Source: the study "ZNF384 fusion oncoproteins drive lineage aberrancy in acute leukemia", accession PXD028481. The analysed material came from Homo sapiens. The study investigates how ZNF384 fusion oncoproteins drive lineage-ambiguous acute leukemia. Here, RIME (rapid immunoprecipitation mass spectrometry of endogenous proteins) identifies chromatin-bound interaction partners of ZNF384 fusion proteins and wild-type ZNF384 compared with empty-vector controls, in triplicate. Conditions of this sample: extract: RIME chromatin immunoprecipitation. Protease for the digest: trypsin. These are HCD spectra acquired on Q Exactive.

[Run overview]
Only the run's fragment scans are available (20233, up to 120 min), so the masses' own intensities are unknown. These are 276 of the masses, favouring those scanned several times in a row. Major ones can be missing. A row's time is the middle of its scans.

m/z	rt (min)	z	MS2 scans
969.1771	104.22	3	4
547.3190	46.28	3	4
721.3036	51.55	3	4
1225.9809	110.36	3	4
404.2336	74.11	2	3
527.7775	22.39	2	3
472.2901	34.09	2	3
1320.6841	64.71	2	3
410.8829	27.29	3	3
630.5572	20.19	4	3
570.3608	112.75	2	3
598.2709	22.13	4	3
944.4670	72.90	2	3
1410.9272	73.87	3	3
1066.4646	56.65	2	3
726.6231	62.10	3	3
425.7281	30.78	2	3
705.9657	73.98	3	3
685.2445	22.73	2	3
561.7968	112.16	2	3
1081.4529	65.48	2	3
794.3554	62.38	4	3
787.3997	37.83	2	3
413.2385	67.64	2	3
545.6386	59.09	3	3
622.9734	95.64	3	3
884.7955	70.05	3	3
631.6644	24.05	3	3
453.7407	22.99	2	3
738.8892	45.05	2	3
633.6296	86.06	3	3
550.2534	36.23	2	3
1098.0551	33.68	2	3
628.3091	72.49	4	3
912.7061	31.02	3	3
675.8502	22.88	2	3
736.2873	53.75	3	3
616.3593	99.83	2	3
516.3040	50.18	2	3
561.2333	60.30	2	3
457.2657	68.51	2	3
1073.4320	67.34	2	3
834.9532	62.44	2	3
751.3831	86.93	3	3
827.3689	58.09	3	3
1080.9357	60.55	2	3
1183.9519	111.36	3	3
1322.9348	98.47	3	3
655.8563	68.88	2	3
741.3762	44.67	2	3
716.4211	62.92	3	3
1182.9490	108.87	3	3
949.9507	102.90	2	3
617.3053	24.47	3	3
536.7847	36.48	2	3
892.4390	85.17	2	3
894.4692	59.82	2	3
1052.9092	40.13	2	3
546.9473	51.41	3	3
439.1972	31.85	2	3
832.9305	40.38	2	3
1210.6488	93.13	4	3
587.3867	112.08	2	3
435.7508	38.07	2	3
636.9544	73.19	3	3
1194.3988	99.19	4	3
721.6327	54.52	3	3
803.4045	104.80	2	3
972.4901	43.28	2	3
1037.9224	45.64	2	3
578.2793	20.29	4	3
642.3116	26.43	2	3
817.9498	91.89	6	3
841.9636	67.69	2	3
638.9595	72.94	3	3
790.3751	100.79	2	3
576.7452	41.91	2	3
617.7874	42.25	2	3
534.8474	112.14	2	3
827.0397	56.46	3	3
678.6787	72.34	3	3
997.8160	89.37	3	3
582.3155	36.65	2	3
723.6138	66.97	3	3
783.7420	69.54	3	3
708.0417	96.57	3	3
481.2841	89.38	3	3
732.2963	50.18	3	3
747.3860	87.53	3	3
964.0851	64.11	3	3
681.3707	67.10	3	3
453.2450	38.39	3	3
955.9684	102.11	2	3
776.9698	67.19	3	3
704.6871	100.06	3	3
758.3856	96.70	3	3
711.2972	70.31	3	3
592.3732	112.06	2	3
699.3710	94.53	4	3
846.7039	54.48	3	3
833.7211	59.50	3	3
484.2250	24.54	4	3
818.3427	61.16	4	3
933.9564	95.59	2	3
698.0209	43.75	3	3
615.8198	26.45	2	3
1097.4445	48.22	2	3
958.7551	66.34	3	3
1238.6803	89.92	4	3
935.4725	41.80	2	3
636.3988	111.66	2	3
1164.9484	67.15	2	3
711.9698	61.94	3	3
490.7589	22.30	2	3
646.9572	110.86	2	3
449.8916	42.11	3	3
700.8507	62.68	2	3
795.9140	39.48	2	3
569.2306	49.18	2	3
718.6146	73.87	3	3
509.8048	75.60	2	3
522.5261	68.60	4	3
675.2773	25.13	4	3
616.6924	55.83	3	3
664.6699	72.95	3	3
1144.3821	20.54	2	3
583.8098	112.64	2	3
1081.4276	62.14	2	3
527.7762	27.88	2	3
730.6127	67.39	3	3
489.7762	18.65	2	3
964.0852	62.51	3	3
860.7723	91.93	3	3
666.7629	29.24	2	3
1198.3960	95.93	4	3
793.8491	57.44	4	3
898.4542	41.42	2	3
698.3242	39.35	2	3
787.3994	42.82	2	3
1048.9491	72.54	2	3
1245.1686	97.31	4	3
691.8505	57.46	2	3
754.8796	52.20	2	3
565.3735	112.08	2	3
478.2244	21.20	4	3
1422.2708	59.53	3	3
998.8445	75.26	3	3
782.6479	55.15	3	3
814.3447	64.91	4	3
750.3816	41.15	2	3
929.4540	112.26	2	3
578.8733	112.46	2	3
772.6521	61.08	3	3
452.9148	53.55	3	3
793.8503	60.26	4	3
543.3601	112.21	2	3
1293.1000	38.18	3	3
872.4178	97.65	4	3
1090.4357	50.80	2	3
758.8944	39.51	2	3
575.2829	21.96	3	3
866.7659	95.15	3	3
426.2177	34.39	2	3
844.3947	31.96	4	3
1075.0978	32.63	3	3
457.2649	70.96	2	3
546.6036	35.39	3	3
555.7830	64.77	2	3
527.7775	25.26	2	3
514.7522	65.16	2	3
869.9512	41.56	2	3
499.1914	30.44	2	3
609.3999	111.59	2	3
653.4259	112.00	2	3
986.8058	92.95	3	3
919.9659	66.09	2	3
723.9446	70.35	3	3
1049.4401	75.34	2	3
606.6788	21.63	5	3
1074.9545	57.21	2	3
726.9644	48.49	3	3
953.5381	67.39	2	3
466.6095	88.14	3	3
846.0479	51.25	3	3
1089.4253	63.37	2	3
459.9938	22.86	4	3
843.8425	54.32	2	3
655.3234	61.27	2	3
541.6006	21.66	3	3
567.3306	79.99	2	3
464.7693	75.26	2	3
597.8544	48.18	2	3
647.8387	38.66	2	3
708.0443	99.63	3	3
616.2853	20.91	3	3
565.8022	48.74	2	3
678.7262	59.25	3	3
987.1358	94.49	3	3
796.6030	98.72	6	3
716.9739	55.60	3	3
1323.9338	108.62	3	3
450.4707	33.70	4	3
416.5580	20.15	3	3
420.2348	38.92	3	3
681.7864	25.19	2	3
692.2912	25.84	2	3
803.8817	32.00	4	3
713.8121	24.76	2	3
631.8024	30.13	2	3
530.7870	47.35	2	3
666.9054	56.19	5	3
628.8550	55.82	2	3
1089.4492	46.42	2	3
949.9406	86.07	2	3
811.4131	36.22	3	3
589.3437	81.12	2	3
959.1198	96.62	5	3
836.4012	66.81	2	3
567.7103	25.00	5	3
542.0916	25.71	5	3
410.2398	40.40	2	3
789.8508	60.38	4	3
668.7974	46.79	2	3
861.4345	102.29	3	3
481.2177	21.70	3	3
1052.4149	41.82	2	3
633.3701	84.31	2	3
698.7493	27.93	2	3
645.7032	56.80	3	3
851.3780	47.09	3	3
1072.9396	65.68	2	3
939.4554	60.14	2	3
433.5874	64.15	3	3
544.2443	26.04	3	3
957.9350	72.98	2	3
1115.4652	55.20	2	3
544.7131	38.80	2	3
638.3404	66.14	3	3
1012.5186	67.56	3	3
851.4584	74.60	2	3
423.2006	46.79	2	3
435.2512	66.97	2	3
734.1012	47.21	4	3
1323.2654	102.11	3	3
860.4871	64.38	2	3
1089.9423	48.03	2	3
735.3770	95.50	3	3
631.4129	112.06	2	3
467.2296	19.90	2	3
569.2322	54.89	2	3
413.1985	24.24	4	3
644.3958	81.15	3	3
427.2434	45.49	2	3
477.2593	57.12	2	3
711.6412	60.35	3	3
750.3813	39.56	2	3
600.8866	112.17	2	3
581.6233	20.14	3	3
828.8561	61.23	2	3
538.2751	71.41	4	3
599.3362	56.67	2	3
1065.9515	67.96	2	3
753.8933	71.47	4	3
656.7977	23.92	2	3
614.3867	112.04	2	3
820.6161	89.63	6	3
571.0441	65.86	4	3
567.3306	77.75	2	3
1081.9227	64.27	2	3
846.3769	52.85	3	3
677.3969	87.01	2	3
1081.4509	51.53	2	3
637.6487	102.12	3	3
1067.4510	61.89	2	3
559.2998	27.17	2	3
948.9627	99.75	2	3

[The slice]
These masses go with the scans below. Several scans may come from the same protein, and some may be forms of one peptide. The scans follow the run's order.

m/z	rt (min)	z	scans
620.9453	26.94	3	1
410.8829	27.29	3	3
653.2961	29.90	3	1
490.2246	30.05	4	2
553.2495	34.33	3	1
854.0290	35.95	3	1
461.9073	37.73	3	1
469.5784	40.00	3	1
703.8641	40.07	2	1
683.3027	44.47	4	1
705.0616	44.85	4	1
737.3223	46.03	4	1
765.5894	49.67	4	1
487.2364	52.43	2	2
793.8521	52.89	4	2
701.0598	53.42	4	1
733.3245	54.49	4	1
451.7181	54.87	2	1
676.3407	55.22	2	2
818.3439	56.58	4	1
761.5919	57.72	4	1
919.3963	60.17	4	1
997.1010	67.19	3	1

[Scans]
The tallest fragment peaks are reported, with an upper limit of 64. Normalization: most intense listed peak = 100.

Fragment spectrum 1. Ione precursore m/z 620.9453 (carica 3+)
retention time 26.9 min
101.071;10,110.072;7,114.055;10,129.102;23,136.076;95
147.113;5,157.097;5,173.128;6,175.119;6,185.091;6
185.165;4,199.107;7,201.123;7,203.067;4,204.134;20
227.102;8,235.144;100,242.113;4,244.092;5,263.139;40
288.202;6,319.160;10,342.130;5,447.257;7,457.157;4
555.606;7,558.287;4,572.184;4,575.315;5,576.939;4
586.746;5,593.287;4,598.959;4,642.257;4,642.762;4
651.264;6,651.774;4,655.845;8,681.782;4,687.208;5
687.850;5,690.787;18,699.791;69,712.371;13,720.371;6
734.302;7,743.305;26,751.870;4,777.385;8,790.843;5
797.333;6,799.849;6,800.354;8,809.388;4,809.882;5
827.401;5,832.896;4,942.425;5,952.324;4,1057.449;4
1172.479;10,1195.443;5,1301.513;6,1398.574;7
What each peak is: 147.113 (y1+) | 204.134 (y2+) | 319.160 (y3+) | 447.257 (y4+) | 575.315 (y5+) | 712.371 (y6+) | 827.401 (y7+) | 942.425 (y8+) | 1057.449 (y9+) | 1172.479 (y10+) | 586.746 (y10++) | 1301.513 (y11+) | 651.264 (y11++) | 1398.574 (y12+) | 699.791 (y12++) | 743.305 (y13++) | 799.849 (y14++) | 263.139 (b2+) | 129.102 (y1-H2O+) | 558.287 (y5-NH3+) | 809.388 (y7-H2O+) | 642.257 (y11-H2O++) | 690.787 (y12-H2O++) | 734.302 (y13-H2O++) | 790.843 (y14-H2O++) | 235.144 (a2+) | 157.097 (SP-CO internal) | 173.128 (LS-CO internal) | 185.091 (SP internal) | 199.107 (PE-CO internal) | 201.123 (LS internal) | 227.102 (PE internal) | 342.130 (PED internal) | 457.157 (PEDD internal) | 572.184 (PEDDD internal) | 687.208 (PEDDDD internal) | 101.071 (immonium Q) | 110.072 (immonium H) | 136.076 (immonium Y) | 642.762 (y11-H2O++ iso1) | 800.354 (y14++ iso1)
Candidate sequences:
1. YVLSPEDDDDHQKDGK, probability 0.99
Source protein: Zinc finger protein 384 (ZNF384, Q8TF68)

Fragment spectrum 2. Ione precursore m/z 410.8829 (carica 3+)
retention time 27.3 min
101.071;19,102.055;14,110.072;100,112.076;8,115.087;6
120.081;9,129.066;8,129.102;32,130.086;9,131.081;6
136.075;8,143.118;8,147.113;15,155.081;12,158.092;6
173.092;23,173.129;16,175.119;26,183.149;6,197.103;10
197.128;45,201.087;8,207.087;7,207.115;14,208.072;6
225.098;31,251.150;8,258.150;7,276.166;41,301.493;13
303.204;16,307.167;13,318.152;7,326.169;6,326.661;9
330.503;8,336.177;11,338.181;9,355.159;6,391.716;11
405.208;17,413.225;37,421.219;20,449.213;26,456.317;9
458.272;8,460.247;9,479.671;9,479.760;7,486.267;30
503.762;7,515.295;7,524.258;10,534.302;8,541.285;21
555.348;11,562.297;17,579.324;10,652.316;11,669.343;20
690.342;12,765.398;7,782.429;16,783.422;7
What each peak is: 175.119 (y1+) | 276.166 (y2+) | 413.225 (y3+) | 207.115 (y3++) | 541.285 (y4+) | 669.343 (y5+) | 782.429 (y6+) | 391.716 (y6++) | 460.247 (y7++) | 307.167 (y7+++) | 503.762 (y8++) | 336.177 (y8+++) | 449.213 (b4+) | 562.297 (b5+) | 158.092 (y1-NH3+) | 524.258 (y4-NH3+) | 652.316 (y5-NH3+) | 326.169 (y5-H2O++) | 326.661 (y5-NH3++) | 765.398 (y6-NH3+) | 197.128 (a2+) | 421.219 (a4+) | 534.302 (a5+) | 405.208 (precursor-NH3+++) | 197.103 (SH-CO internal) | 207.087 (SH-H2O internal) | 225.098 (SH internal) | 251.150 (HL internal) | 338.181 (LSH internal) | 101.071 (immonium Q) | 110.072 (immonium H)
Candidate sequences:
1. [Gln->pyro-Glu]-QLSHLQQHTR, probability 0.99
Source protein: Zinc finger protein 384 (ZNF384, Q8TF68) (or a close relative)

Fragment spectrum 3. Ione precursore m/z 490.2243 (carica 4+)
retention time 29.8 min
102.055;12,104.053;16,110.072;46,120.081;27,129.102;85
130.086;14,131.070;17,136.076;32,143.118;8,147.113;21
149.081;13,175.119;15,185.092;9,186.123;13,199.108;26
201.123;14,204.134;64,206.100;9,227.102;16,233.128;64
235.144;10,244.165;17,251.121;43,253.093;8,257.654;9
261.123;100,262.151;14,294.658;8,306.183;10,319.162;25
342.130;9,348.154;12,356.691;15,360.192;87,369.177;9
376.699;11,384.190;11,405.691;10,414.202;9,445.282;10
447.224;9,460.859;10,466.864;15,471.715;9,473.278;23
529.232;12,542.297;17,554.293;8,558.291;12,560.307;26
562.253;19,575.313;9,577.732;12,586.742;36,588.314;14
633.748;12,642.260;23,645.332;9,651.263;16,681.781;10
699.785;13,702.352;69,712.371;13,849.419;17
Against scan 1, this peptide measures about 97.05 Da heavier. Recurring here: scan 1's y1+, y2+, y3+, y5+, y6+, y10++, y11++ and y12++. Moved by the same mass: that scan's b2+ to 360.192 (b3+ here).
What each peak is: 147.113 (y1+) | 204.134 (y2+) | 319.162 (y3+) | 575.313 (y5+) | 712.371 (y6+) | 356.691 (y6++) | 414.202 (y7++) | 471.715 (y8++) | 529.232 (y9++) | 586.742 (y10++) | 651.263 (y11++) | 699.785 (y12++) | 466.864 (y12+++) | 261.123 (b2+) | 360.192 (b3+) | 473.278 (b4+) | 560.307 (b5+) | 129.102 (y1-H2O+) | 130.086 (y1-NH3+) | 186.123 (y2-H2O+) | 558.291 (y5-NH3+) | 405.691 (y7-NH3++) | 577.732 (y10-H2O++) | 642.260 (y11-H2O++) | 542.297 (b5-H2O+) | 233.128 (a2+) | 445.282 (a4+) | 185.092 (SP internal) | 199.108 (PE-CO internal) | 201.123 (LS internal) | 227.102 (PE internal) | 253.093 (DH internal) | 342.130 (PED internal) | 102.055 (immonium E) | 110.072 (immonium H) | 136.076 (immonium Y)
Candidate sequences:
1. PYVLSPEDDDDHQKDGK, probability 0.99
Source protein: Zinc finger protein 384 (ZNF384, Q8TF68)

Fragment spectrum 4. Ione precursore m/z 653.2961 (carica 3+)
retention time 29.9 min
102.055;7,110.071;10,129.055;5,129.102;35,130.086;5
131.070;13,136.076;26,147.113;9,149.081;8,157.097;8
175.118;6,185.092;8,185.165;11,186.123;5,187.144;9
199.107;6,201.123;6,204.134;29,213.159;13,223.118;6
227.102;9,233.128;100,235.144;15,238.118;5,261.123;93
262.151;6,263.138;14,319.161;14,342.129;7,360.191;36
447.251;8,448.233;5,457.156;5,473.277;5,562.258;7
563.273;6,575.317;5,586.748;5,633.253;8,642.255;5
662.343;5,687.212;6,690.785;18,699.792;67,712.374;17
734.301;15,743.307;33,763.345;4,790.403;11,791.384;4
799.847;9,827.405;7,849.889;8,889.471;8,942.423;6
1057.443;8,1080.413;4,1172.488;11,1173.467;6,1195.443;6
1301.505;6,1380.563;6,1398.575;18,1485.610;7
Same neutral mass as scan 3, in a different charge state and at about the same time. Shared peaks include that scan's b4+, y1+, y2+, y3+, y5+, y6+, y10++ and y12++.
What each peak is: 147.113 (y1+) | 204.134 (y2+) | 319.161 (y3+) | 447.251 (y4+) | 575.317 (y5+) | 712.374 (y6+) | 827.405 (y7+) | 942.423 (y8+) | 1057.443 (y9+) | 1172.488 (y10+) | 586.748 (y10++) | 1301.505 (y11+) | 1398.575 (y12+) | 699.792 (y12++) | 1485.610 (y13+) | 743.307 (y13++) | 799.847 (y14++) | 261.123 (b2+) | 360.191 (b3+) | 473.277 (b4+) | 129.102 (y1-H2O+) | 130.086 (y1-NH3+) | 186.123 (y2-H2O+) | 642.255 (y11-H2O++) | 1380.563 (y12-H2O+) | 690.785 (y12-H2O++) | 734.301 (y13-H2O++) | 233.128 (a2+) | 157.097 (SP-CO internal) | 185.092 (SP internal) | 185.165 (VL-CO internal) | 199.107 (PE-CO internal) | 201.123 (LS internal) | 213.159 (VL internal) | 227.102 (PE internal) | 235.144 (YV-CO internal) | 263.138 (YV internal) | 342.129 (PED internal) | 457.156 (PEDD internal) | 687.212 (PEDDDD internal) | 102.055 (immonium E) | 110.071 (immonium H) | 136.076 (immonium Y)
Candidate sequences:
1. PYVLSPEDDDDHQKDGK, probability 0.99
Source protein: Zinc finger protein 384 (ZNF384, Q8TF68)

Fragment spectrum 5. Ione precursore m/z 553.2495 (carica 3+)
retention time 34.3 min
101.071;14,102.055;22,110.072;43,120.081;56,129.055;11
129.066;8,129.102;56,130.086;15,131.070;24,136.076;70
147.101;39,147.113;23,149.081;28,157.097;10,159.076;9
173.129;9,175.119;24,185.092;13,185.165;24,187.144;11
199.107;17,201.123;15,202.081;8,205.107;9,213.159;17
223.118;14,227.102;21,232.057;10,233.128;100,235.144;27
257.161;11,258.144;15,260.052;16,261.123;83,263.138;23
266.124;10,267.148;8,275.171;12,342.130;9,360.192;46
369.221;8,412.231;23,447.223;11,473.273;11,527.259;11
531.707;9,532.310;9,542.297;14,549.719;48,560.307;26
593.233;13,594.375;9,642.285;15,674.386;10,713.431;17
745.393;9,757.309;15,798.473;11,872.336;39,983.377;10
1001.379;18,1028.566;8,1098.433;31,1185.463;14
Compared with scan 4, this peptide measures about 300.14 Da lighter. Recurring here: that scan's b2+, b3+, b4+ and y1+. Moved by the same mass: that scan's y5+ to 275.171 (y2+ here), y6+ to 412.231 (y3+ here), y7+ to 527.259 (y4+ here), y8+ to 642.285 (y5+ here), y9+ to 757.309 (y6+ here).
What each peak is: 147.113 (y1+) | 275.171 (y2+) | 412.231 (y3+) | 527.259 (y4+) | 642.285 (y5+) | 757.309 (y6+) | 872.336 (y7+) | 1001.379 (y8+) | 1098.433 (y9+) | 549.719 (y9++) | 1185.463 (y10+) | 593.233 (y10++) | 261.123 (b2+) | 360.192 (b3+) | 473.273 (b4+) | 560.307 (b5+) | 129.102 (y1-H2O+) | 130.086 (y1-NH3+) | 257.161 (y2-H2O+) | 258.144 (y2-NH3+) | 983.377 (y8-H2O+) | 542.297 (b5-H2O+) | 233.128 (a2+) | 532.310 (a5+) | 157.097 (SP-CO internal) | 173.129 (LS-CO internal) | 185.092 (SP internal) | 185.165 (VL-CO internal) | 199.107 (PE-CO internal) | 201.123 (LS internal) | 213.159 (VL internal) | 227.102 (PE internal) | 235.144 (YV-CO internal) | 263.138 (YV internal) | 266.124 (HQ internal) | 342.130 (PED internal) | 101.071 (immonium Q) | 102.055 (immonium E) | 110.072 (immonium H) | 136.076 (immonium Y)
Candidate sequences:
1. PYVLSPEDDDDHQK, probability 0.99
Source protein: Zinc finger protein 384 (ZNF384, Q8TF68)

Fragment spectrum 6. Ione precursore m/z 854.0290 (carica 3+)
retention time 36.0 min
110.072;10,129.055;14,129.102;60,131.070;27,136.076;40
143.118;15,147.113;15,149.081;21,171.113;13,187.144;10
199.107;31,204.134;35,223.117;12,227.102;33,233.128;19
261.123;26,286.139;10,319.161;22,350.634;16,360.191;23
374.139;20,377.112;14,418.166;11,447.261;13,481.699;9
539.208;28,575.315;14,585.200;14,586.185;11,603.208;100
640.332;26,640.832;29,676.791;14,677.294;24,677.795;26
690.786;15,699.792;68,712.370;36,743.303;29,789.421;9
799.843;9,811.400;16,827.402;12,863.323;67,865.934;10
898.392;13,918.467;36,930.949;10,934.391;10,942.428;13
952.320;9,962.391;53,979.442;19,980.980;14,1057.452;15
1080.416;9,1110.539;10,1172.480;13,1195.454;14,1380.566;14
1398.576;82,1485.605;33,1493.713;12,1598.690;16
Against scan 3, the neutral mass is about 602.20 Da heavier. Shared peaks include that scan's y1+, y2+, y3+, y5+, y6+ and y12++. Shifted by that mass: that scan's b2+ to 863.323 (b7+ here), b3+ to 962.391 (b8+ here).
What each peak is: 147.113 (y1+) | 204.134 (y2+) | 319.161 (y3+) | 447.261 (y4+) | 575.315 (y5+) | 712.370 (y6+) | 827.402 (y7+) | 942.428 (y8+) | 1057.452 (y9+) | 1172.480 (y10+) | 1398.576 (y12+) | 699.792 (y12++) | 1485.605 (y13+) | 743.303 (y13++) | 1598.690 (y14+) | 799.843 (y14++) | 979.442 (y17++) | 227.102 (b2+) | 374.139 (b3+) | 603.208 (b5+) | 863.323 (b7+) | 962.391 (b8+) | 129.102 (y1-H2O+) | 1380.566 (y12-H2O+) | 690.786 (y12-H2O++) | 539.208 (b5-CH4SO+) | 585.200 (b5-H2O+) | 586.185 (b5-NH3+) | 898.392 (b8-CH4SO+) | 199.107 (a2+) | 934.391 (a8+) | 233.128 (PY-CO internal) | 261.123 (PY internal) | 360.191 (PYV internal) | 377.112 (M[Oxidation]ND internal) | 110.072 (immonium H) | 136.076 (immonium Y)
Candidate sequences:
1. PEM[Oxidation]NDPYVLSPEDDDDHQKDGK, probability 0.99
Source protein: Zinc finger protein 384 (ZNF384, Q8TF68)

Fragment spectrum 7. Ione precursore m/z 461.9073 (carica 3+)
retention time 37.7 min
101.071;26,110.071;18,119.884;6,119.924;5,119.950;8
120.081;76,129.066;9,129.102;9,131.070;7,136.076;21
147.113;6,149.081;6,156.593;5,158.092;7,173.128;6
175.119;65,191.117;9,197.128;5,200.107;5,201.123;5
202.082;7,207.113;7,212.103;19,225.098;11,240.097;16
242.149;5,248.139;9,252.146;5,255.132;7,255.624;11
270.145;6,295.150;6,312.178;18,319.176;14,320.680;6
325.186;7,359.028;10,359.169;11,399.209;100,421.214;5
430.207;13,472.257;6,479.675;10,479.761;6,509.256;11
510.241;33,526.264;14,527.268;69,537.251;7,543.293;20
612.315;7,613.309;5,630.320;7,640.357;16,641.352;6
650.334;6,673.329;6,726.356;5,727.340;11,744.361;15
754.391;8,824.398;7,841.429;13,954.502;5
What each peak is: 175.119 (y1+) | 312.178 (y2+) | 156.593 (y2++) | 399.209 (y3+) | 200.107 (y3++) | 527.268 (y4+) | 640.357 (y5+) | 320.680 (y5++) | 754.391 (y6+) | 841.429 (y7+) | 421.214 (y7++) | 954.502 (y8+) | 430.207 (b4+) | 543.293 (b5+) | 630.320 (b6+) | 744.361 (b7+) | 158.092 (y1-NH3+) | 295.150 (y2-NH3+) | 509.256 (y4-H2O+) | 510.241 (y4-NH3+) | 255.132 (y4-H2O++) | 255.624 (y4-NH3++) | 824.398 (y7-NH3+) | 526.264 (b5-NH3+) | 612.315 (b6-H2O+) | 613.309 (b6-NH3+) | 726.356 (b7-H2O+) | 727.340 (b7-NH3+) | 191.117 (a2+) | 173.128 (LS-CO internal) | 201.123 (LS internal) | 202.082 (SN internal) | 212.103 (T[Dehydrated]Q internal) | 225.098 (SH internal) | 242.149 (QL internal) | 325.186 (T[Dehydrated]QL internal) | 359.169 (FT[Dehydrated]Q internal) | 472.257 (FT[Dehydrated]QL internal) | 101.071 (immonium Q) | 110.071 (immonium H) | 120.081 (immonium F)
Candidate sequences:
1. AFT[Dehydrated]QLSNLQSHR, probability 0.85
2. none of these, probability 0.15
Source protein: Zinc finger protein 384 (ZNF384, Q8TF68)

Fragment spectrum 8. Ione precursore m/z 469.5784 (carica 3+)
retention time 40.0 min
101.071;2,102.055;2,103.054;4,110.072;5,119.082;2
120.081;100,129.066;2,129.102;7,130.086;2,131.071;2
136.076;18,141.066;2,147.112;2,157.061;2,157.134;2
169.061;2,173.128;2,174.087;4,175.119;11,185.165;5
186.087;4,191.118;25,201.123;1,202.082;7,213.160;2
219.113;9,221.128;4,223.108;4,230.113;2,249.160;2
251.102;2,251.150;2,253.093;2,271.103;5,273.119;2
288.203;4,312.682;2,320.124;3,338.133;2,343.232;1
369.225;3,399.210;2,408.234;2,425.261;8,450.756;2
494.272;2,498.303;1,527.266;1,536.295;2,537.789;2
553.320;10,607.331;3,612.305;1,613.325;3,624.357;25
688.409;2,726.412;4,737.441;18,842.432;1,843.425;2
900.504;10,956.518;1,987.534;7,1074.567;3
What each peak is: 175.119 (y1+) | 288.203 (y2+) | 425.261 (y3+) | 553.320 (y4+) | 624.357 (y5+) | 312.682 (y5++) | 737.441 (y6+) | 369.225 (y6++) | 900.504 (y7+) | 450.756 (y7++) | 987.534 (y8+) | 494.272 (y8++) | 1074.567 (y9+) | 537.789 (y9++) | 219.113 (b2+) | 408.234 (y3-NH3+) | 536.295 (y4-NH3+) | 607.331 (y5-NH3+) | 191.118 (a2+) | 174.087 (NS-CO internal) | 186.087 (AN internal) | 202.082 (NS internal) | 223.108 (SY-CO internal) | 251.102 (SY internal) | 251.150 (HI internal) | 273.119 (ANS internal) | 320.124 (SSY-H2O internal) | 338.133 (SSY internal) | 101.071 (immonium Q) | 110.072 (immonium H) | 120.081 (immonium F) | 136.076 (immonium Y)
Candidate sequences:
1. FANSSYLAQHIR, probability 0.99
Source protein: Zinc finger protein 384 (ZNF384, Q8TF68)

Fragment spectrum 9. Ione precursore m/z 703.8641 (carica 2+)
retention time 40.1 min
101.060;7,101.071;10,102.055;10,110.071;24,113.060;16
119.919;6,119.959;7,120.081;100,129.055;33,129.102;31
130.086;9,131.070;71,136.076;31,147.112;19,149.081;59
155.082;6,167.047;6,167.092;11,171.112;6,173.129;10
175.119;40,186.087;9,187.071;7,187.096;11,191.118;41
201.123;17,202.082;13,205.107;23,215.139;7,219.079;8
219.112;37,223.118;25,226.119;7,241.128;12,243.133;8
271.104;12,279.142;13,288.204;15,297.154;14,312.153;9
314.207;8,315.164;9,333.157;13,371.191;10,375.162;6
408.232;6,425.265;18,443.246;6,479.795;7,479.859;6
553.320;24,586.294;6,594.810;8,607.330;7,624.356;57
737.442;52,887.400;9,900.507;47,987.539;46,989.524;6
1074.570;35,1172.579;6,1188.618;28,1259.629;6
Same neutral mass as scan 8, at another charge and at about the same time. The peaks in common include that scan's y2+, y3+, y4+, y5+, y6+, y7+, y8+ and y9+.
What each peak is: 175.119 (y1+) | 288.204 (y2+) | 425.265 (y3+) | 553.320 (y4+) | 624.356 (y5+) | 737.442 (y6+) | 900.507 (y7+) | 987.539 (y8+) | 1074.570 (y9+) | 1188.618 (y10+) | 594.810 (y10++) | 219.112 (b2+) | 333.157 (b3+) | 408.232 (y3-NH3+) | 607.330 (y5-NH3+) | 586.294 (y10-NH3++) | 191.118 (a2+) | 186.087 (AN internal) | 202.082 (NS internal) | 101.071 (immonium Q) | 110.071 (immonium H) | 120.081 (immonium F) | 136.076 (immonium Y)
Candidate sequences:
1. FANSSYLAQHIR, probability 0.99
Source protein: Zinc finger protein 384 (ZNF384, Q8TF68)

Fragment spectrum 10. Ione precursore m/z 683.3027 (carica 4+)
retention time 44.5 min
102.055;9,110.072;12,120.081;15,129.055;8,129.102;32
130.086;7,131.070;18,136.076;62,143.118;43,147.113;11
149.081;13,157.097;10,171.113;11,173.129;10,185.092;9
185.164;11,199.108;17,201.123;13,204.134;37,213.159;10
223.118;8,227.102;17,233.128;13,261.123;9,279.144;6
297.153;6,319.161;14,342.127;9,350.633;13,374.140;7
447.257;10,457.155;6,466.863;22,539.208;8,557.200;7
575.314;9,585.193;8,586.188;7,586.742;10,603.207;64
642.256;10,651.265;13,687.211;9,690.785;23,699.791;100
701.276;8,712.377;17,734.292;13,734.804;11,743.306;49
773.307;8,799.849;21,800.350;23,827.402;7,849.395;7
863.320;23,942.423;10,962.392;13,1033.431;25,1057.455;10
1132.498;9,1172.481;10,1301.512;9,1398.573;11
Compared with scan 6, the neutral mass is about 170.12 Da heavier. Recurring here: that scan's y7+, y8+, y9+, y10+, y12+, y12++, y13++ and y14++. Shifted by that mass: scan 6's b5+ to 773.307 (b7+ here), b7+ to 1033.431 (b9+ here), b8+ to 1132.498 (b10+ here).
What each peak is: 147.113 (y1+) | 204.134 (y2+) | 319.161 (y3+) | 447.257 (y4+) | 575.314 (y5+) | 712.377 (y6+) | 827.402 (y7+) | 942.423 (y8+) | 1057.455 (y9+) | 1172.481 (y10+) | 586.742 (y10++) | 1301.512 (y11+) | 651.265 (y11++) | 1398.573 (y12+) | 699.791 (y12++) | 466.863 (y12+++) | 743.306 (y13++) | 799.849 (y14++) | 171.113 (b2+) | 773.307 (b7+) | 1033.431 (b9+) | 1132.498 (b10+) | 129.102 (y1-H2O+) | 130.086 (y1-NH3+) | 642.256 (y11-H2O++) | 690.785 (y12-H2O++) | 143.118 (a2+) | 157.097 (SP-CO internal) | 173.129 (LS-CO internal) | 185.092 (SP internal) | 185.164 (VL-CO internal) | 199.108 (PE-CO internal) | 201.123 (LS internal) | 213.159 (VL internal) | 227.102 (PE internal) | 233.128 (PY-CO internal) | 261.123 (PY internal) | 342.127 (PED internal) | 374.140 (PEM[Oxidation] internal) | 457.155 (PEDD internal) | 603.207 (PEM[Oxidation]ND internal) | 687.211 (PEDDDD internal) | 102.055 (immonium E) | 110.072 (immonium H) | 136.076 (immonium Y) | 800.350 (y14++ iso1)
Candidate sequences:
1. GLPEM[Oxidation]NDPYVLSPEDDDDHQKDGK, probability 0.95
Source protein: Zinc finger protein 384 (ZNF384, Q8TF68)

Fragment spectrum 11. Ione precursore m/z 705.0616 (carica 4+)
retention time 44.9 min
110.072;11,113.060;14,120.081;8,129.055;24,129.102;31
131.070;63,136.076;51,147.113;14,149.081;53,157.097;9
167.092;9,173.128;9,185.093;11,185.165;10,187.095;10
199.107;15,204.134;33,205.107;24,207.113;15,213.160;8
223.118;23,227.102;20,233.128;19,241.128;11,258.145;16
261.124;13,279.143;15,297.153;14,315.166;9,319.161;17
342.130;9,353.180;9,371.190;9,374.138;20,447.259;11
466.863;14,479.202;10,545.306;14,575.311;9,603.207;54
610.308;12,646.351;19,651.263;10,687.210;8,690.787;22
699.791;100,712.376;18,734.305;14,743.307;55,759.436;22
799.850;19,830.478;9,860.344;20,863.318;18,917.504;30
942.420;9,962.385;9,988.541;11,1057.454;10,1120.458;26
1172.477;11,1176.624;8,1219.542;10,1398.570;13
Against scan 10, this peptide measures about 87.04 Da heavier. The peaks in common include scan 10's y9+, y10+, y11++, y12+, y12++, y12+++, y13++ and y14++. Moved by the same mass: that scan's b2+ to 258.145 (b3+ here), b7+ to 860.344 (b8+ here), b9+ to 1120.458 (b10+ here).
What each peak is: 147.113 (y1+) | 204.134 (y2+) | 319.161 (y3+) | 447.259 (y4+) | 575.311 (y5+) | 712.376 (y6+) | 942.420 (y8+) | 1057.454 (y9+) | 1172.477 (y10+) | 651.263 (y11++) | 1398.570 (y12+) | 699.791 (y12++) | 466.863 (y12+++) | 743.307 (y13++) | 799.850 (y14++) | 258.145 (b3+) | 860.344 (b8+) | 1120.458 (b10+) | 129.102 (y1-H2O+) | 690.787 (y12-H2O++) | 734.305 (y13-H2O++) | 157.097 (SP-CO internal) | 185.093 (SP internal) | 185.165 (VL-CO internal) | 199.107 (PE-CO internal) | 213.160 (VL internal) | 227.102 (PE internal) | 233.128 (PY-CO internal) | 261.124 (PY internal) | 342.130 (PED internal) | 374.138 (PEM[Oxidation] internal) | 603.207 (PEM[Oxidation]ND internal) | 687.210 (PEDDDD internal) | 110.072 (immonium H) | 136.076 (immonium Y)
Candidate sequences:
1. SGLPEM[Oxidation]NDPYVLSPEDDDDHQKDGK, probability 0.95
2. SGLP[Oxidation]EMNDPYVLSPEDDDDHQKDGK, probability 0.05
Source protein: Zinc finger protein 384 (ZNF384, Q8TF68)

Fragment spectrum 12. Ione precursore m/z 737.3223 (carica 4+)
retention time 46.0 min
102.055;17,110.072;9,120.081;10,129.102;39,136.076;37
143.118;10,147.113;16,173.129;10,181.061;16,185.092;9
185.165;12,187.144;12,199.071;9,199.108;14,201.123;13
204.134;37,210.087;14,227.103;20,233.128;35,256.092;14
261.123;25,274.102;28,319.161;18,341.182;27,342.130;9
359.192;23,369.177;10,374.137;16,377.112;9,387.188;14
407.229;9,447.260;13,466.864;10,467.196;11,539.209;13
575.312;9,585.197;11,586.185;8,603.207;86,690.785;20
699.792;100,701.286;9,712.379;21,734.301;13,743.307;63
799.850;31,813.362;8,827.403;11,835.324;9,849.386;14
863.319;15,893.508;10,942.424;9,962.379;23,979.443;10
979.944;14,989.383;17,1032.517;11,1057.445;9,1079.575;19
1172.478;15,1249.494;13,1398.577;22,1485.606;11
Relative to scan 11, this peptide measures about 129.04 Da heavier. Recurring here: that scan's y8+, y9+, y10+, y12+, y12++, y12+++, y13++ and y14++. Moved by the same mass: scan 11's b3+ to 387.188 (b4+ here), b8+ to 989.383 (b9+ here), b10+ to 1249.494 (b11+ here).
What each peak is: 147.113 (y1+) | 204.134 (y2+) | 319.161 (y3+) | 447.260 (y4+) | 575.312 (y5+) | 712.379 (y6+) | 827.403 (y7+) | 942.424 (y8+) | 1057.445 (y9+) | 1172.478 (y10+) | 1398.577 (y12+) | 699.792 (y12++) | 466.864 (y12+++) | 1485.606 (y13+) | 743.307 (y13++) | 799.850 (y14++) | 849.386 (y15++) | 979.443 (y17++) | 274.102 (b3+) | 387.188 (b4+) | 989.383 (b9+) | 1249.494 (b11+) | 129.102 (y1-H2O+) | 690.785 (y12-H2O++) | 734.301 (y13-H2O++) | 199.071 (b2-H2O+) | 256.092 (b3-H2O+) | 369.177 (b4-H2O+) | 102.055 (a1+) | 359.192 (a4+) | 173.129 (LS-CO internal) | 185.092 (SP internal) | 199.108 (PE-CO internal) | 201.123 (LS internal) | 227.103 (PE internal) | 233.128 (PY-CO internal) | 261.123 (PY internal) | 342.130 (PED internal) | 374.137 (PEM[Oxidation] internal) | 377.112 (M[Oxidation]ND internal) | 603.207 (PEM[Oxidation]ND internal) | 110.072 (immonium H) | 136.076 (immonium Y) | 467.196 (y12+++ iso1) | 979.944 (y17++ iso1)
Candidate sequences:
1. ESGLPEM[Oxidation]NDPYVLSPEDDDDHQKDGK, probability 0.98
Source protein: Zinc finger protein 384 (ZNF384, Q8TF68)

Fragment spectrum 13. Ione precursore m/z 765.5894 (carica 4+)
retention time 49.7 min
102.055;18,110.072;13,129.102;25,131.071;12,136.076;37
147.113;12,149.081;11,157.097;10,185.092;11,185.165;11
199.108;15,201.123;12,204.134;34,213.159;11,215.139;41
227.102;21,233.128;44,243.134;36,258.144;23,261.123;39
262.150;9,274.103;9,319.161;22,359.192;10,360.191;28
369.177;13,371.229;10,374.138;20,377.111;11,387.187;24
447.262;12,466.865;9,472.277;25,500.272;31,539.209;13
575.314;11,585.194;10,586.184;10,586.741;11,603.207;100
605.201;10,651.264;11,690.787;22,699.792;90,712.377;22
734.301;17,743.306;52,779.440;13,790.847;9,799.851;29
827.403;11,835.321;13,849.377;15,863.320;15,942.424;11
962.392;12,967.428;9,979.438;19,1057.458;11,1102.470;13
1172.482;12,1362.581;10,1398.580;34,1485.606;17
Compared with scan 12, the neutral mass is about 113.07 Da heavier. The peaks in common include scan 12's y12+, y12++, y12+++, y13+, y13++, y14++, y15++ and y17++. Shifted by that mass: scan 12's b9+ to 1102.470 (b10+ here), b11+ to 1362.581 (b12+ here).
What each peak is: 147.113 (y1+) | 204.134 (y2+) | 319.161 (y3+) | 447.262 (y4+) | 575.314 (y5+) | 712.377 (y6+) | 827.403 (y7+) | 942.424 (y8+) | 1057.458 (y9+) | 1172.482 (y10+) | 586.741 (y10++) | 651.264 (y11++) | 1398.580 (y12+) | 699.792 (y12++) | 466.865 (y12+++) | 1485.606 (y13+) | 743.306 (y13++) | 799.851 (y14++) | 849.377 (y15++) | 979.438 (y17++) | 243.134 (b2+) | 387.187 (b4+) | 500.272 (b5+) | 1102.470 (b10+) | 1362.581 (b12+) | 129.102 (y1-H2O+) | 690.787 (y12-H2O++) | 734.301 (y13-H2O++) | 790.847 (y14-H2O++) | 369.177 (b4-H2O+) | 215.139 (a2+) | 359.192 (a4+) | 472.277 (a5+) | 157.097 (SP-CO internal) | 185.092 (SP internal) | 185.165 (VL-CO internal) | 199.108 (PE-CO internal) | 201.123 (LS internal) | 213.159 (VL internal) | 227.102 (PE internal) | 233.128 (PY-CO internal) | 258.144 (SGL internal) | 261.123 (PY internal) | 274.103 (ESG internal) | 360.191 (PYV internal) | 374.138 (PEM[Oxidation] internal) | 377.111 (M[Oxidation]ND internal) | 603.207 (PEM[Oxidation]ND internal) | 102.055 (immonium E) | 110.072 (immonium H) | 136.076 (immonium Y)
Candidate sequences:
1. LESGLPEM[Oxidation]NDPYVLSPEDDDDHQKDGK, probability 0.98
Source protein: Zinc finger protein 384 (ZNF384, Q8TF68)

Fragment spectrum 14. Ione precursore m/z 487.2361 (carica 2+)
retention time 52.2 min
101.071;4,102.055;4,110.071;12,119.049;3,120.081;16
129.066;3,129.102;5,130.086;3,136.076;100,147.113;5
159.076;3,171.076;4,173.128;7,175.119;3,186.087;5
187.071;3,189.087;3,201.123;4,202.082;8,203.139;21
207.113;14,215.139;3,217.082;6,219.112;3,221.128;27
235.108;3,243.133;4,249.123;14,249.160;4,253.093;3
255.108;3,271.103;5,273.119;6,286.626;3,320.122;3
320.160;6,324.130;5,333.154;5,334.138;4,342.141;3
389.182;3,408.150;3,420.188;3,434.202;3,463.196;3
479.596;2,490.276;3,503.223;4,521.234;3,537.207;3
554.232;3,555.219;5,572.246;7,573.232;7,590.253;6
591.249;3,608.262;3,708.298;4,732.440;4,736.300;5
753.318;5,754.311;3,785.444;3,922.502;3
What each peak is: 203.139 (y2+) | 249.123 (b2+) | 320.160 (b3+) | 434.202 (b4+) | 521.234 (b5+) | 608.262 (b6+) | 503.223 (b5-H2O+) | 590.253 (b6-H2O+) | 753.318 (b7-H2O+) | 221.128 (a2+) | 186.087 (AN internal) | 202.082 (NS internal) | 219.112 (FA internal) | 255.108 (ANS-H2O internal) | 273.119 (ANS internal) | 333.154 (FAN internal) | 420.188 (FANS internal) | 120.081 (immonium F) | 136.076 (immonium Y)
Candidate sequences:
1. TFANSSYLA, probability 0.99
Source protein: Zinc finger protein 384 (ZNF384, Q8TF68)

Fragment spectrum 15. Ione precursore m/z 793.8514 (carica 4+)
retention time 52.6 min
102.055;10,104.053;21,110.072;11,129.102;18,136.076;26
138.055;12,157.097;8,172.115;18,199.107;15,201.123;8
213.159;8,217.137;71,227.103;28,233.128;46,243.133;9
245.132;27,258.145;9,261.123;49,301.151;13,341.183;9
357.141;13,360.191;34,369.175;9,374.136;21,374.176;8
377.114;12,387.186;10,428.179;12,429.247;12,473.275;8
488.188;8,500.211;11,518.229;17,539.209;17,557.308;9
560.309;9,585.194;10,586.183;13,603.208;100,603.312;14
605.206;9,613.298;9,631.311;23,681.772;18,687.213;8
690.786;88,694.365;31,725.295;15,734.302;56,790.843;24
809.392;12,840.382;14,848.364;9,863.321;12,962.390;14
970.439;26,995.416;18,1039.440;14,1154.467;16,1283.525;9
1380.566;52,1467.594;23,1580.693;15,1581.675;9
What each peak is: 301.151 (y3+) | 429.247 (y4+) | 557.308 (y5+) | 694.365 (y6+) | 809.392 (y7+) | 1039.440 (y9+) | 1154.467 (y10+) | 1283.525 (y11+) | 1380.566 (y12+) | 690.786 (y12++) | 1467.594 (y13+) | 734.302 (y13++) | 1580.693 (y14+) | 790.843 (y14++) | 840.382 (y15++) | 970.439 (y17++) | 245.132 (b2+) | 374.176 (b3+) | 518.229 (b5+) | 631.311 (b6+) | 129.102 (y1-H2O+) | 681.772 (y12-H2O++) | 725.295 (y13-H2O++) | 500.211 (b5-H2O+) | 613.298 (b6-H2O+) | 217.137 (a2+) | 199.107 (PE-CO internal) | 201.123 (LS internal) | 213.159 (VL internal) | 227.103 (PE internal) | 233.128 (PY-CO internal) | 243.133 (LE internal) | 258.145 (SGL internal) | 261.123 (PY internal) | 360.191 (PYV internal) | 374.136 (PEM[Oxidation] internal) | 377.114 (M[Oxidation]ND internal) | 387.186 (LESG internal) | 473.275 (PYVL internal) | 560.309 (PYVLS internal) | 603.208 (PEM[Oxidation]ND internal) | 687.213 (PEDDDD internal) | 102.055 (immonium E) | 104.053 (immonium M) | 110.072 (immonium H) | 136.076 (immonium Y)
Candidate sequences:
1. MLESGLPEM[Oxidation]NDPYVLSPEDDDDHQKD[Dehydrated]GK, probability 0.85
2. none of these, probability 0.15
Source protein: Zinc finger protein 384 (ZNF384, Q8TF68)

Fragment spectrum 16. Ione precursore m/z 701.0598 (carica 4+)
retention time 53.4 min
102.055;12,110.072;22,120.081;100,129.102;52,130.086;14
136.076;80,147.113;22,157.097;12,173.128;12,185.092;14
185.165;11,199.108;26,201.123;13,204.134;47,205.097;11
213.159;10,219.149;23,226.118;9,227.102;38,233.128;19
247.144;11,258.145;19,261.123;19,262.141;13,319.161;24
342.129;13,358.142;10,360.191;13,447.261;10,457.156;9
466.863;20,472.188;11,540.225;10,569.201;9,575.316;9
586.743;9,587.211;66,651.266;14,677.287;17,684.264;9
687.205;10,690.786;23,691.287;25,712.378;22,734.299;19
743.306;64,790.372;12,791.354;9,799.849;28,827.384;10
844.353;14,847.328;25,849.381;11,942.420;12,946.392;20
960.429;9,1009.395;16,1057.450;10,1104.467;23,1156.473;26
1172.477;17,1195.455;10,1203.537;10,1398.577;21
Relative to scan 11, this peptide measures about 16.01 Da lighter. The peaks in common include that scan's y8+, y9+, y10+, y11++, y12+, y12+++, y13++ and y14++. Shifted by that mass: that scan's b8+ to 844.353, b10+ to 1104.467.
What each peak is: 147.113 (y1+) | 204.134 (y2+) | 319.161 (y3+) | 447.261 (y4+) | 575.316 (y5+) | 712.378 (y6+) | 942.420 (y8+) | 1057.450 (y9+) | 1172.477 (y10+) | 586.743 (y10++) | 651.266 (y11++) | 1398.577 (y12+) | 466.863 (y12+++) | 743.306 (y13++) | 799.849 (y14++) | 849.381 (y15++) | 258.145 (b3+) | 844.353 (b8+) | 1104.467 (b10+) | 1203.537 (b11+) | 129.102 (y1-H2O+) | 130.086 (y1-NH3+) | 690.786 (y12-H2O++) | 691.287 (y12-NH3++) | 734.299 (y13-H2O++) | 157.097 (SP-CO internal) | 173.128 (LS-CO internal) | 185.092 (SP internal) | 185.165 (VL-CO internal) | 199.108 (PE-CO internal) | 201.123 (LS internal) | 213.159 (VL internal) | 227.102 (PE internal) | 233.128 (PY-CO internal) | 261.123 (PY internal) | 342.129 (PED internal) | 358.142 (PEM internal) | 360.191 (PYV internal) | 457.156 (PEDD internal) | 472.188 (PEMN internal) | 587.211 (PEMND internal) | 684.264 (PEMNDP internal) | 687.205 (PEDDDD internal) | 102.055 (immonium E) | 110.072 (immonium H) | 136.076 (immonium Y)
Candidate sequences:
1. SGLPEMNDPYVLSPEDDDDHQKDGK, probability 0.99
Source protein: Zinc finger protein 384 (ZNF384, Q8TF68)

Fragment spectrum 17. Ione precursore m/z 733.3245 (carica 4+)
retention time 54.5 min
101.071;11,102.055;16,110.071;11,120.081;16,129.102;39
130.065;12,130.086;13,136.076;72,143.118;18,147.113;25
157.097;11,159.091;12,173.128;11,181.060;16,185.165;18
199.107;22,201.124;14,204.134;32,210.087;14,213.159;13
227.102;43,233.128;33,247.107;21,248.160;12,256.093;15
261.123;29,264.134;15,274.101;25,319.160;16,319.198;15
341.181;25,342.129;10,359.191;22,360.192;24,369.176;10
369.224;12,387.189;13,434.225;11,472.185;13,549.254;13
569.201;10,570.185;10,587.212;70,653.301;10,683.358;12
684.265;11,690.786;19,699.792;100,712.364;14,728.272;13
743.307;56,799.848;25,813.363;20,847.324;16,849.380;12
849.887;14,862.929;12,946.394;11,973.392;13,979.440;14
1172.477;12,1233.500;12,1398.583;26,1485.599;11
Relative to scan 12, this peptide measures about 15.99 Da lighter. Shared peaks include that scan's y10+, y12+, y12++, y13+, y13++, y14++, y15++ and y17++. Shifted by that mass: that scan's b9+ to 973.392, b11+ to 1233.500.
What each peak is: 147.113 (y1+) | 204.134 (y2+) | 319.160 (y3+) | 712.364 (y6+) | 1172.477 (y10+) | 1398.583 (y12+) | 699.792 (y12++) | 1485.599 (y13+) | 743.307 (y13++) | 799.848 (y14++) | 849.380 (y15++) | 979.440 (y17++) | 653.301 (y17+++) | 274.101 (b3+) | 387.189 (b4+) | 973.392 (b9+) | 1233.500 (b11+) | 129.102 (y1-H2O+) | 130.086 (y1-NH3+) | 690.786 (y12-H2O++) | 256.093 (b3-H2O+) | 369.176 (b4-H2O+) | 102.055 (a1+) | 359.191 (a4+) | 173.128 (LS-CO internal) | 185.165 (VL-CO internal) | 199.107 (PE-CO internal) | 201.124 (LS internal) | 213.159 (VL internal) | 227.102 (PE internal) | 233.128 (PY-CO internal) | 261.123 (PY internal) | 342.129 (PED internal) | 360.192 (PYV internal) | 472.185 (PEMN internal) | 587.212 (PEMND internal) | 684.265 (PEMNDP internal) | 101.071 (immonium Q) | 110.071 (immonium H) | 136.076 (immonium Y) | 849.887 (y15++ iso1)
Candidate sequences:
1. ESGLPEMNDPYVLSPEDDDDHQKDGK, probability 0.90
Source protein: Zinc finger protein 384 (ZNF384, Q8TF68)

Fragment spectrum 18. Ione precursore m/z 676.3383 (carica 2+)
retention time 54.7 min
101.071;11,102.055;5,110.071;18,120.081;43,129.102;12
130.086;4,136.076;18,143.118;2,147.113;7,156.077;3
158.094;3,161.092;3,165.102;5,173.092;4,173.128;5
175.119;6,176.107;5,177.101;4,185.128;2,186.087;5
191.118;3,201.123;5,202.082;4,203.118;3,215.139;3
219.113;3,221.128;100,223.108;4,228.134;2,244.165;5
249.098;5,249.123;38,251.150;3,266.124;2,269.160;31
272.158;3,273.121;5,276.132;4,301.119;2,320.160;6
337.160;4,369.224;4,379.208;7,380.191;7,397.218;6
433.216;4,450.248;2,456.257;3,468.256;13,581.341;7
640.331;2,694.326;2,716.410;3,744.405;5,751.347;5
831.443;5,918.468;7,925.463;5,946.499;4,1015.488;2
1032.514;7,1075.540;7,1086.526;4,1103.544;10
Against scan 14, the neutral mass is about 378.20 Da heavier. Recurring here: that scan's b2+ and b3+. Moved by the same mass: scan 14's y2+ to 581.341 (y5+ here).
What each peak is: 269.160 (y2+) | 397.218 (y3+) | 468.256 (y4+) | 581.341 (y5+) | 744.405 (y6+) | 831.443 (y7+) | 918.468 (y8+) | 1032.514 (y9+) | 1103.544 (y10+) | 249.123 (b2+) | 320.160 (b3+) | 251.150 (y2-H2O+) | 379.208 (y3-H2O+) | 380.191 (y3-NH3+) | 450.248 (y4-H2O+) | 1015.488 (y9-NH3+) | 1086.526 (y10-NH3+) | 221.128 (a2+) | 185.128 (LA internal) | 186.087 (AN internal) | 191.118 (FA-CO internal) | 202.082 (NS internal) | 219.113 (FA internal) | 266.124 (QH internal) | 273.121 (ANS internal) | 337.160 (AQH internal) | 101.071 (immonium Q) | 110.071 (immonium H) | 120.081 (immonium F) | 136.076 (immonium Y)
Candidate sequences:
1. TFANSSYLAQHI, probability 0.99
Source protein: Zinc finger protein 384 (ZNF384, Q8TF68)

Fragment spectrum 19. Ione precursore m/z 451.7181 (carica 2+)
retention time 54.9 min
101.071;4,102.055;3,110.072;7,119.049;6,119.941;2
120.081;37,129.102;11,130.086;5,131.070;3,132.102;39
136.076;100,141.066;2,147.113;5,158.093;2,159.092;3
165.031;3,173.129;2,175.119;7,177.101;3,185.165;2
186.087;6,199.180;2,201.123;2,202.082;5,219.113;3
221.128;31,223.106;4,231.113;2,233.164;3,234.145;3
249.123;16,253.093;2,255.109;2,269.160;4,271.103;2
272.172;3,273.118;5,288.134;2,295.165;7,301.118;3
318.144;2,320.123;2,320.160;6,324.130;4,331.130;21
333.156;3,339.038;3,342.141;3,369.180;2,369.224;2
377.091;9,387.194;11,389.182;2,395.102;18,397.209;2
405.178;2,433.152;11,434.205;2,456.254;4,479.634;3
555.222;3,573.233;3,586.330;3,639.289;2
Compared with scan 14, this peptide measures about 71.04 Da lighter. Shared peaks include scan 14's b2+, b3+ and b4+. Shifted by that mass: that scan's y2+ to 132.102 (y1+ here).
What each peak is: 132.102 (y1+) | 295.165 (y2+) | 249.123 (b2+) | 320.160 (b3+) | 434.205 (b4+) | 231.113 (b2-H2O+) | 221.128 (a2+) | 158.093 (AN-CO internal) | 186.087 (AN internal) | 202.082 (NS internal) | 219.113 (FA internal) | 255.109 (ANS-H2O internal) | 273.118 (ANS internal) | 333.156 (FAN internal) | 120.081 (immonium F) | 136.076 (immonium Y)
Candidate sequences:
1. TFANSSYL, probability 0.95
Source protein: Zinc finger protein 384 (ZNF384, Q8TF68)

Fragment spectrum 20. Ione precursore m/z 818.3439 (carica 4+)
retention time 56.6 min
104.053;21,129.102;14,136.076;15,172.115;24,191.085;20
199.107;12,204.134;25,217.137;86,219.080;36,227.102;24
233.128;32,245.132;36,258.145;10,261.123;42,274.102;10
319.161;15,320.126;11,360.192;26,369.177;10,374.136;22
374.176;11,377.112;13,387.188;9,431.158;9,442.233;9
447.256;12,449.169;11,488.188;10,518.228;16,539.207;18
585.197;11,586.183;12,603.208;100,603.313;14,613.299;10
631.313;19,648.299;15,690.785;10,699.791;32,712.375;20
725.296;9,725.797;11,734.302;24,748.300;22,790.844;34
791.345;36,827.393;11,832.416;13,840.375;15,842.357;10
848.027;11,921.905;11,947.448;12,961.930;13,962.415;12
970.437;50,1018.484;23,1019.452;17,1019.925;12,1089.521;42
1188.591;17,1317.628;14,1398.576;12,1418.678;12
Compared with scan 15, the neutral mass is about 97.97 Da heavier. Shared peaks include that scan's b2+, b3+, b5+ and b6+.
What each peak is: 204.134 (y2+) | 319.161 (y3+) | 447.256 (y4+) | 712.375 (y6+) | 827.393 (y7+) | 1398.576 (y12+) | 699.791 (y12++) | 245.132 (b2+) | 374.176 (b3+) | 518.228 (b5+) | 631.313 (b6+) | 129.102 (y1-H2O+) | 690.785 (y12-H2O++) | 734.302 (y13-H3PO4++) | 790.844 (y14-H3PO4++) | 840.375 (y15-H3PO4++) | 921.905 (y16-H3PO4++) | 970.437 (y17-H3PO4++) | 613.299 (b6-H2O+) | 217.137 (a2+) | 603.313 (a6+) | 258.145 (SGL internal) | 274.102 (ESG internal) | 360.192 (PYV internal) | 374.136 (PEM[Oxidation] internal) | 377.112 (M[Oxidation]ND internal) | 387.188 (LESG internal) | 603.208 (PEM[Oxidation]ND internal) | 104.053 (immonium M) | 136.076 (immonium Y) | 791.345 (y14-H3PO4++ iso1)
Candidate sequences:
1. MLESGLPEM[Oxidation]NDPYVLS[Phospho]PEDDDDHQKDGK, probability 0.95
Source protein: Zinc finger protein 384 (ZNF384, Q8TF68)

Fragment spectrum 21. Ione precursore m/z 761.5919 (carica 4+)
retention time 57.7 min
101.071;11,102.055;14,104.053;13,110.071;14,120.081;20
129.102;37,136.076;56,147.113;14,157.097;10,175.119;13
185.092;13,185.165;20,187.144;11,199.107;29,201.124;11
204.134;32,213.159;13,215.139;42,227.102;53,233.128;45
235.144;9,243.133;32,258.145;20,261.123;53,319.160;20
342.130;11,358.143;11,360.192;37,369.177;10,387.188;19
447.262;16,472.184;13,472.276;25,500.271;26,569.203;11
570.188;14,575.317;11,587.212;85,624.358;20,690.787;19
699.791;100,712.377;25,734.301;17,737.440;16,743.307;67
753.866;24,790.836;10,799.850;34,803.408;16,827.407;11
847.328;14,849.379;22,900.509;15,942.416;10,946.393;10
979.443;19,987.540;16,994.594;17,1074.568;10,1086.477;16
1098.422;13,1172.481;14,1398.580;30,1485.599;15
Against scan 13, this peptide measures about 15.99 Da lighter. The peaks in common include that scan's y10+, y12+, y12++, y13+, y13++, y14++, y15++ and y17++. Moved by the same mass: that scan's b10+ to 1086.477.
What each peak is: 147.113 (y1+) | 204.134 (y2+) | 319.160 (y3+) | 575.317 (y5+) | 712.377 (y6+) | 827.407 (y7+) | 1172.481 (y10+) | 1398.580 (y12+) | 699.791 (y12++) | 1485.599 (y13+) | 743.307 (y13++) | 799.850 (y14++) | 849.379 (y15++) | 979.443 (y17++) | 243.133 (b2+) | 387.188 (b4+) | 500.271 (b5+) | 1086.477 (b10+) | 129.102 (y1-H2O+) | 690.787 (y12-H2O++) | 734.301 (y13-H2O++) | 790.836 (y14-H2O++) | 369.177 (b4-H2O+) | 215.139 (a2+) | 472.276 (a5+) | 157.097 (SP-CO internal) | 185.092 (SP internal) | 185.165 (VL-CO internal) | 199.107 (PE-CO internal) | 201.124 (LS internal) | 213.159 (VL internal) | 227.102 (PE internal) | 233.128 (PY-CO internal) | 258.145 (SGL internal) | 261.123 (PY internal) | 342.130 (PED internal) | 358.143 (PEM internal) | 360.192 (PYV internal) | 472.184 (PEMN internal) | 587.212 (PEMND internal) | 101.071 (immonium Q) | 102.055 (immonium E) | 104.053 (immonium M) | 110.071 (immonium H) | 136.076 (immonium Y)
Candidate sequences:
1. LESGLPEMNDPYVLSPEDDDDHQKDGK, probability 0.99
Source protein: Zinc finger protein 384 (ZNF384, Q8TF68)

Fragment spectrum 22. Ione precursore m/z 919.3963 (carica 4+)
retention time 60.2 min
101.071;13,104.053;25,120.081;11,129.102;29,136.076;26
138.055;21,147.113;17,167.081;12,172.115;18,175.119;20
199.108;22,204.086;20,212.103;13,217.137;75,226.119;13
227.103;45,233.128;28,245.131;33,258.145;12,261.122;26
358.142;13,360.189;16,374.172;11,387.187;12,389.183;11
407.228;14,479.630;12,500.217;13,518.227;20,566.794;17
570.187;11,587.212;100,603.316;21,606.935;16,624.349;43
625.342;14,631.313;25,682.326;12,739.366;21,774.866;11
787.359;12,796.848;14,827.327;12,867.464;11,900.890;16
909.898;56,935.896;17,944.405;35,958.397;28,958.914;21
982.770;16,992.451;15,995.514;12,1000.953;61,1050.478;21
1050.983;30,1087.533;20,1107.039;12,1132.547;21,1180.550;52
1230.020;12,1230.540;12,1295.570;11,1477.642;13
Compared with scan 20, this peptide measures about 404.21 Da heavier. The peaks in common include that scan's b2+, b3+, b5+ and b6+.
What each peak is: 175.119 (y1+) | 624.349 (y5+) | 739.366 (y6+) | 867.464 (y7+) | 995.514 (y8+) | 566.794 (y9++) | 796.848 (y13++) | 909.898 (y15++) | 606.935 (y15+++) | 245.131 (b2+) | 374.172 (b3+) | 518.227 (b5+) | 631.313 (b6+) | 1477.642 (b13+) | 900.890 (y15-H2O++) | 944.405 (y16-H3PO4++) | 1000.953 (y17-H3PO4++) | 1050.478 (y18-H3PO4++) | 1180.550 (y20-H3PO4++) | 500.217 (b5-H2O+) | 217.137 (a2+) | 603.316 (a6+) | 199.108 (PE-CO internal) | 227.103 (PE internal) | 233.128 (PY-CO internal) | 258.145 (SGL internal) | 261.122 (PY internal) | 358.142 (PEM internal) | 360.189 (PYV internal) | 387.187 (LESG internal) | 587.212 (PEMND internal) | 101.071 (immonium Q) | 104.053 (immonium M) | 136.076 (immonium Y) | 1050.983 (y18-H3PO4++ iso1)
Candidate sequences:
1. MLESGLPEMNDPYVLS[Phospho]PEDDDDHQKDGKTYR, probability 0.98
Source protein: Zinc finger protein 384 (ZNF384, Q8TF68)

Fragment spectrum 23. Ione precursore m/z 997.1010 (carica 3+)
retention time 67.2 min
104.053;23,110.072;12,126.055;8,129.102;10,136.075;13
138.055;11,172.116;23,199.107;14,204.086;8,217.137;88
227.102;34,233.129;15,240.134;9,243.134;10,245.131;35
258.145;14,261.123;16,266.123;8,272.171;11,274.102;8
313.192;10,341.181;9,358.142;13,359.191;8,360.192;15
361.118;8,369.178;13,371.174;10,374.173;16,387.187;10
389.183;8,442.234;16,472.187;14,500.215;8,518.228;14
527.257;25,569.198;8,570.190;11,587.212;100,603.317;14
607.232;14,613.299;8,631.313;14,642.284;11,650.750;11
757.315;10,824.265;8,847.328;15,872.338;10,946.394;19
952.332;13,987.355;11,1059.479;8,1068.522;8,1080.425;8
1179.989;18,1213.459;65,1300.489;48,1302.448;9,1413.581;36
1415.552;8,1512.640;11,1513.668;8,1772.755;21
Against scan 22, this peptide measures about 685.27 Da lighter. The peaks in common include that scan's b2+, b3+, b5+ and b6+.
What each peak is: 527.257 (y4+) | 642.284 (y5+) | 757.315 (y6+) | 872.338 (y7+) | 987.355 (y8+) | 1213.459 (y10+) | 607.232 (y10++) | 1300.489 (y11+) | 650.750 (y11++) | 1413.581 (y12+) | 1512.640 (y13+) | 1772.755 (y15+) | 1179.989 (y20++) | 245.131 (b2+) | 374.173 (b3+) | 518.228 (b5+) | 631.313 (b6+) | 500.215 (b5-H2O+) | 613.299 (b6-H2O+) | 217.137 (a2+) | 603.317 (a6+) | 199.107 (PE-CO internal) | 227.102 (PE internal) | 233.129 (PY-CO internal) | 240.134 (SGL-H2O internal) | 243.134 (LE internal) | 258.145 (SGL internal) | 261.123 (PY internal) | 266.123 (HQ internal) | 274.102 (ESG internal) | 358.142 (PEM internal) | 360.192 (PYV internal) | 361.118 (MND internal) | 387.187 (LESG internal) | 472.187 (PEMN internal) | 587.212 (PEMND internal) | 104.053 (immonium M) | 110.072 (immonium H) | 136.075 (immonium Y)
Candidate sequences:
1. MLESGLPEMNDPYVLSPEDDDDHQKD, probability 0.99
Source protein: Zinc finger protein 384 (ZNF384, Q8TF68)

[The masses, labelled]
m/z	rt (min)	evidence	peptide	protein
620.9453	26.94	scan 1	YVLSPEDDDDHQKDGK	ZNF384
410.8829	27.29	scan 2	[Gln->pyro-Glu]-QLSHLQQHTR	ZNF384 (or a close relative)
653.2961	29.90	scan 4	PYVLSPEDDDDHQKDGK	ZNF384
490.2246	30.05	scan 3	PYVLSPEDDDDHQKDGK	ZNF384
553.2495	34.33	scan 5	PYVLSPEDDDDHQK	ZNF384
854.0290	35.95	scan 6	PEM[Oxidation]NDPYVLSPEDDDDHQKDGK	ZNF384
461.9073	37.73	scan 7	AFT[Dehydrated]QLSNLQSHR	ZNF384
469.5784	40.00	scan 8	FANSSYLAQHIR	ZNF384
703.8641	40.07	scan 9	FANSSYLAQHIR	ZNF384
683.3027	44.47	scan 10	GLPEM[Oxidation]NDPYVLSPEDDDDHQKDGK	ZNF384
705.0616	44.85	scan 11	SGLPEM[Oxidation]NDPYVLSPEDDDDHQKDGK (site uncertain)	ZNF384
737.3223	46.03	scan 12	ESGLPEM[Oxidation]NDPYVLSPEDDDDHQKDGK	ZNF384
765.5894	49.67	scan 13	LESGLPEM[Oxidation]NDPYVLSPEDDDDHQKDGK	ZNF384
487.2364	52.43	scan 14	TFANSSYLA	ZNF384
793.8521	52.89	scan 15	MLESGLPEM[Oxidation]NDPYVLSPEDDDDHQKD[Dehydrated]GK	ZNF384
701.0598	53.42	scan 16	SGLPEMNDPYVLSPEDDDDHQKDGK	ZNF384
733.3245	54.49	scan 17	ESGLPEMNDPYVLSPEDDDDHQKDGK	ZNF384
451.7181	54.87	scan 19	TFANSSYL	ZNF384
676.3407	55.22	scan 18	TFANSSYLAQHI	ZNF384
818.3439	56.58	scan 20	MLESGLPEM[Oxidation]NDPYVLS[Phospho]PEDDDDHQKDGK	ZNF384
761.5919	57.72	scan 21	LESGLPEMNDPYVLSPEDDDDHQKDGK	ZNF384
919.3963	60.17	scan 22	MLESGLPEMNDPYVLS[Phospho]PEDDDDHQKDGKTYR	ZNF384
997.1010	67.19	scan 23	MLESGLPEMNDPYVLSPEDDDDHQKD	ZNF384

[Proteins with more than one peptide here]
- Scans 1, 2, 3, 4, 5, 6, 7, 8, 9, 10, 11, 12, 13, 14, 15, 16, 17, 18, 19, 20, 21, 22 and 23: 17 peptides of Zinc finger protein 384 (ZNF384, Q8TF68). These scans cover residues 199-229, 264-276, 295-304 and 383-394 of its 577 residues. 1 of the peptides could also come from a close relative.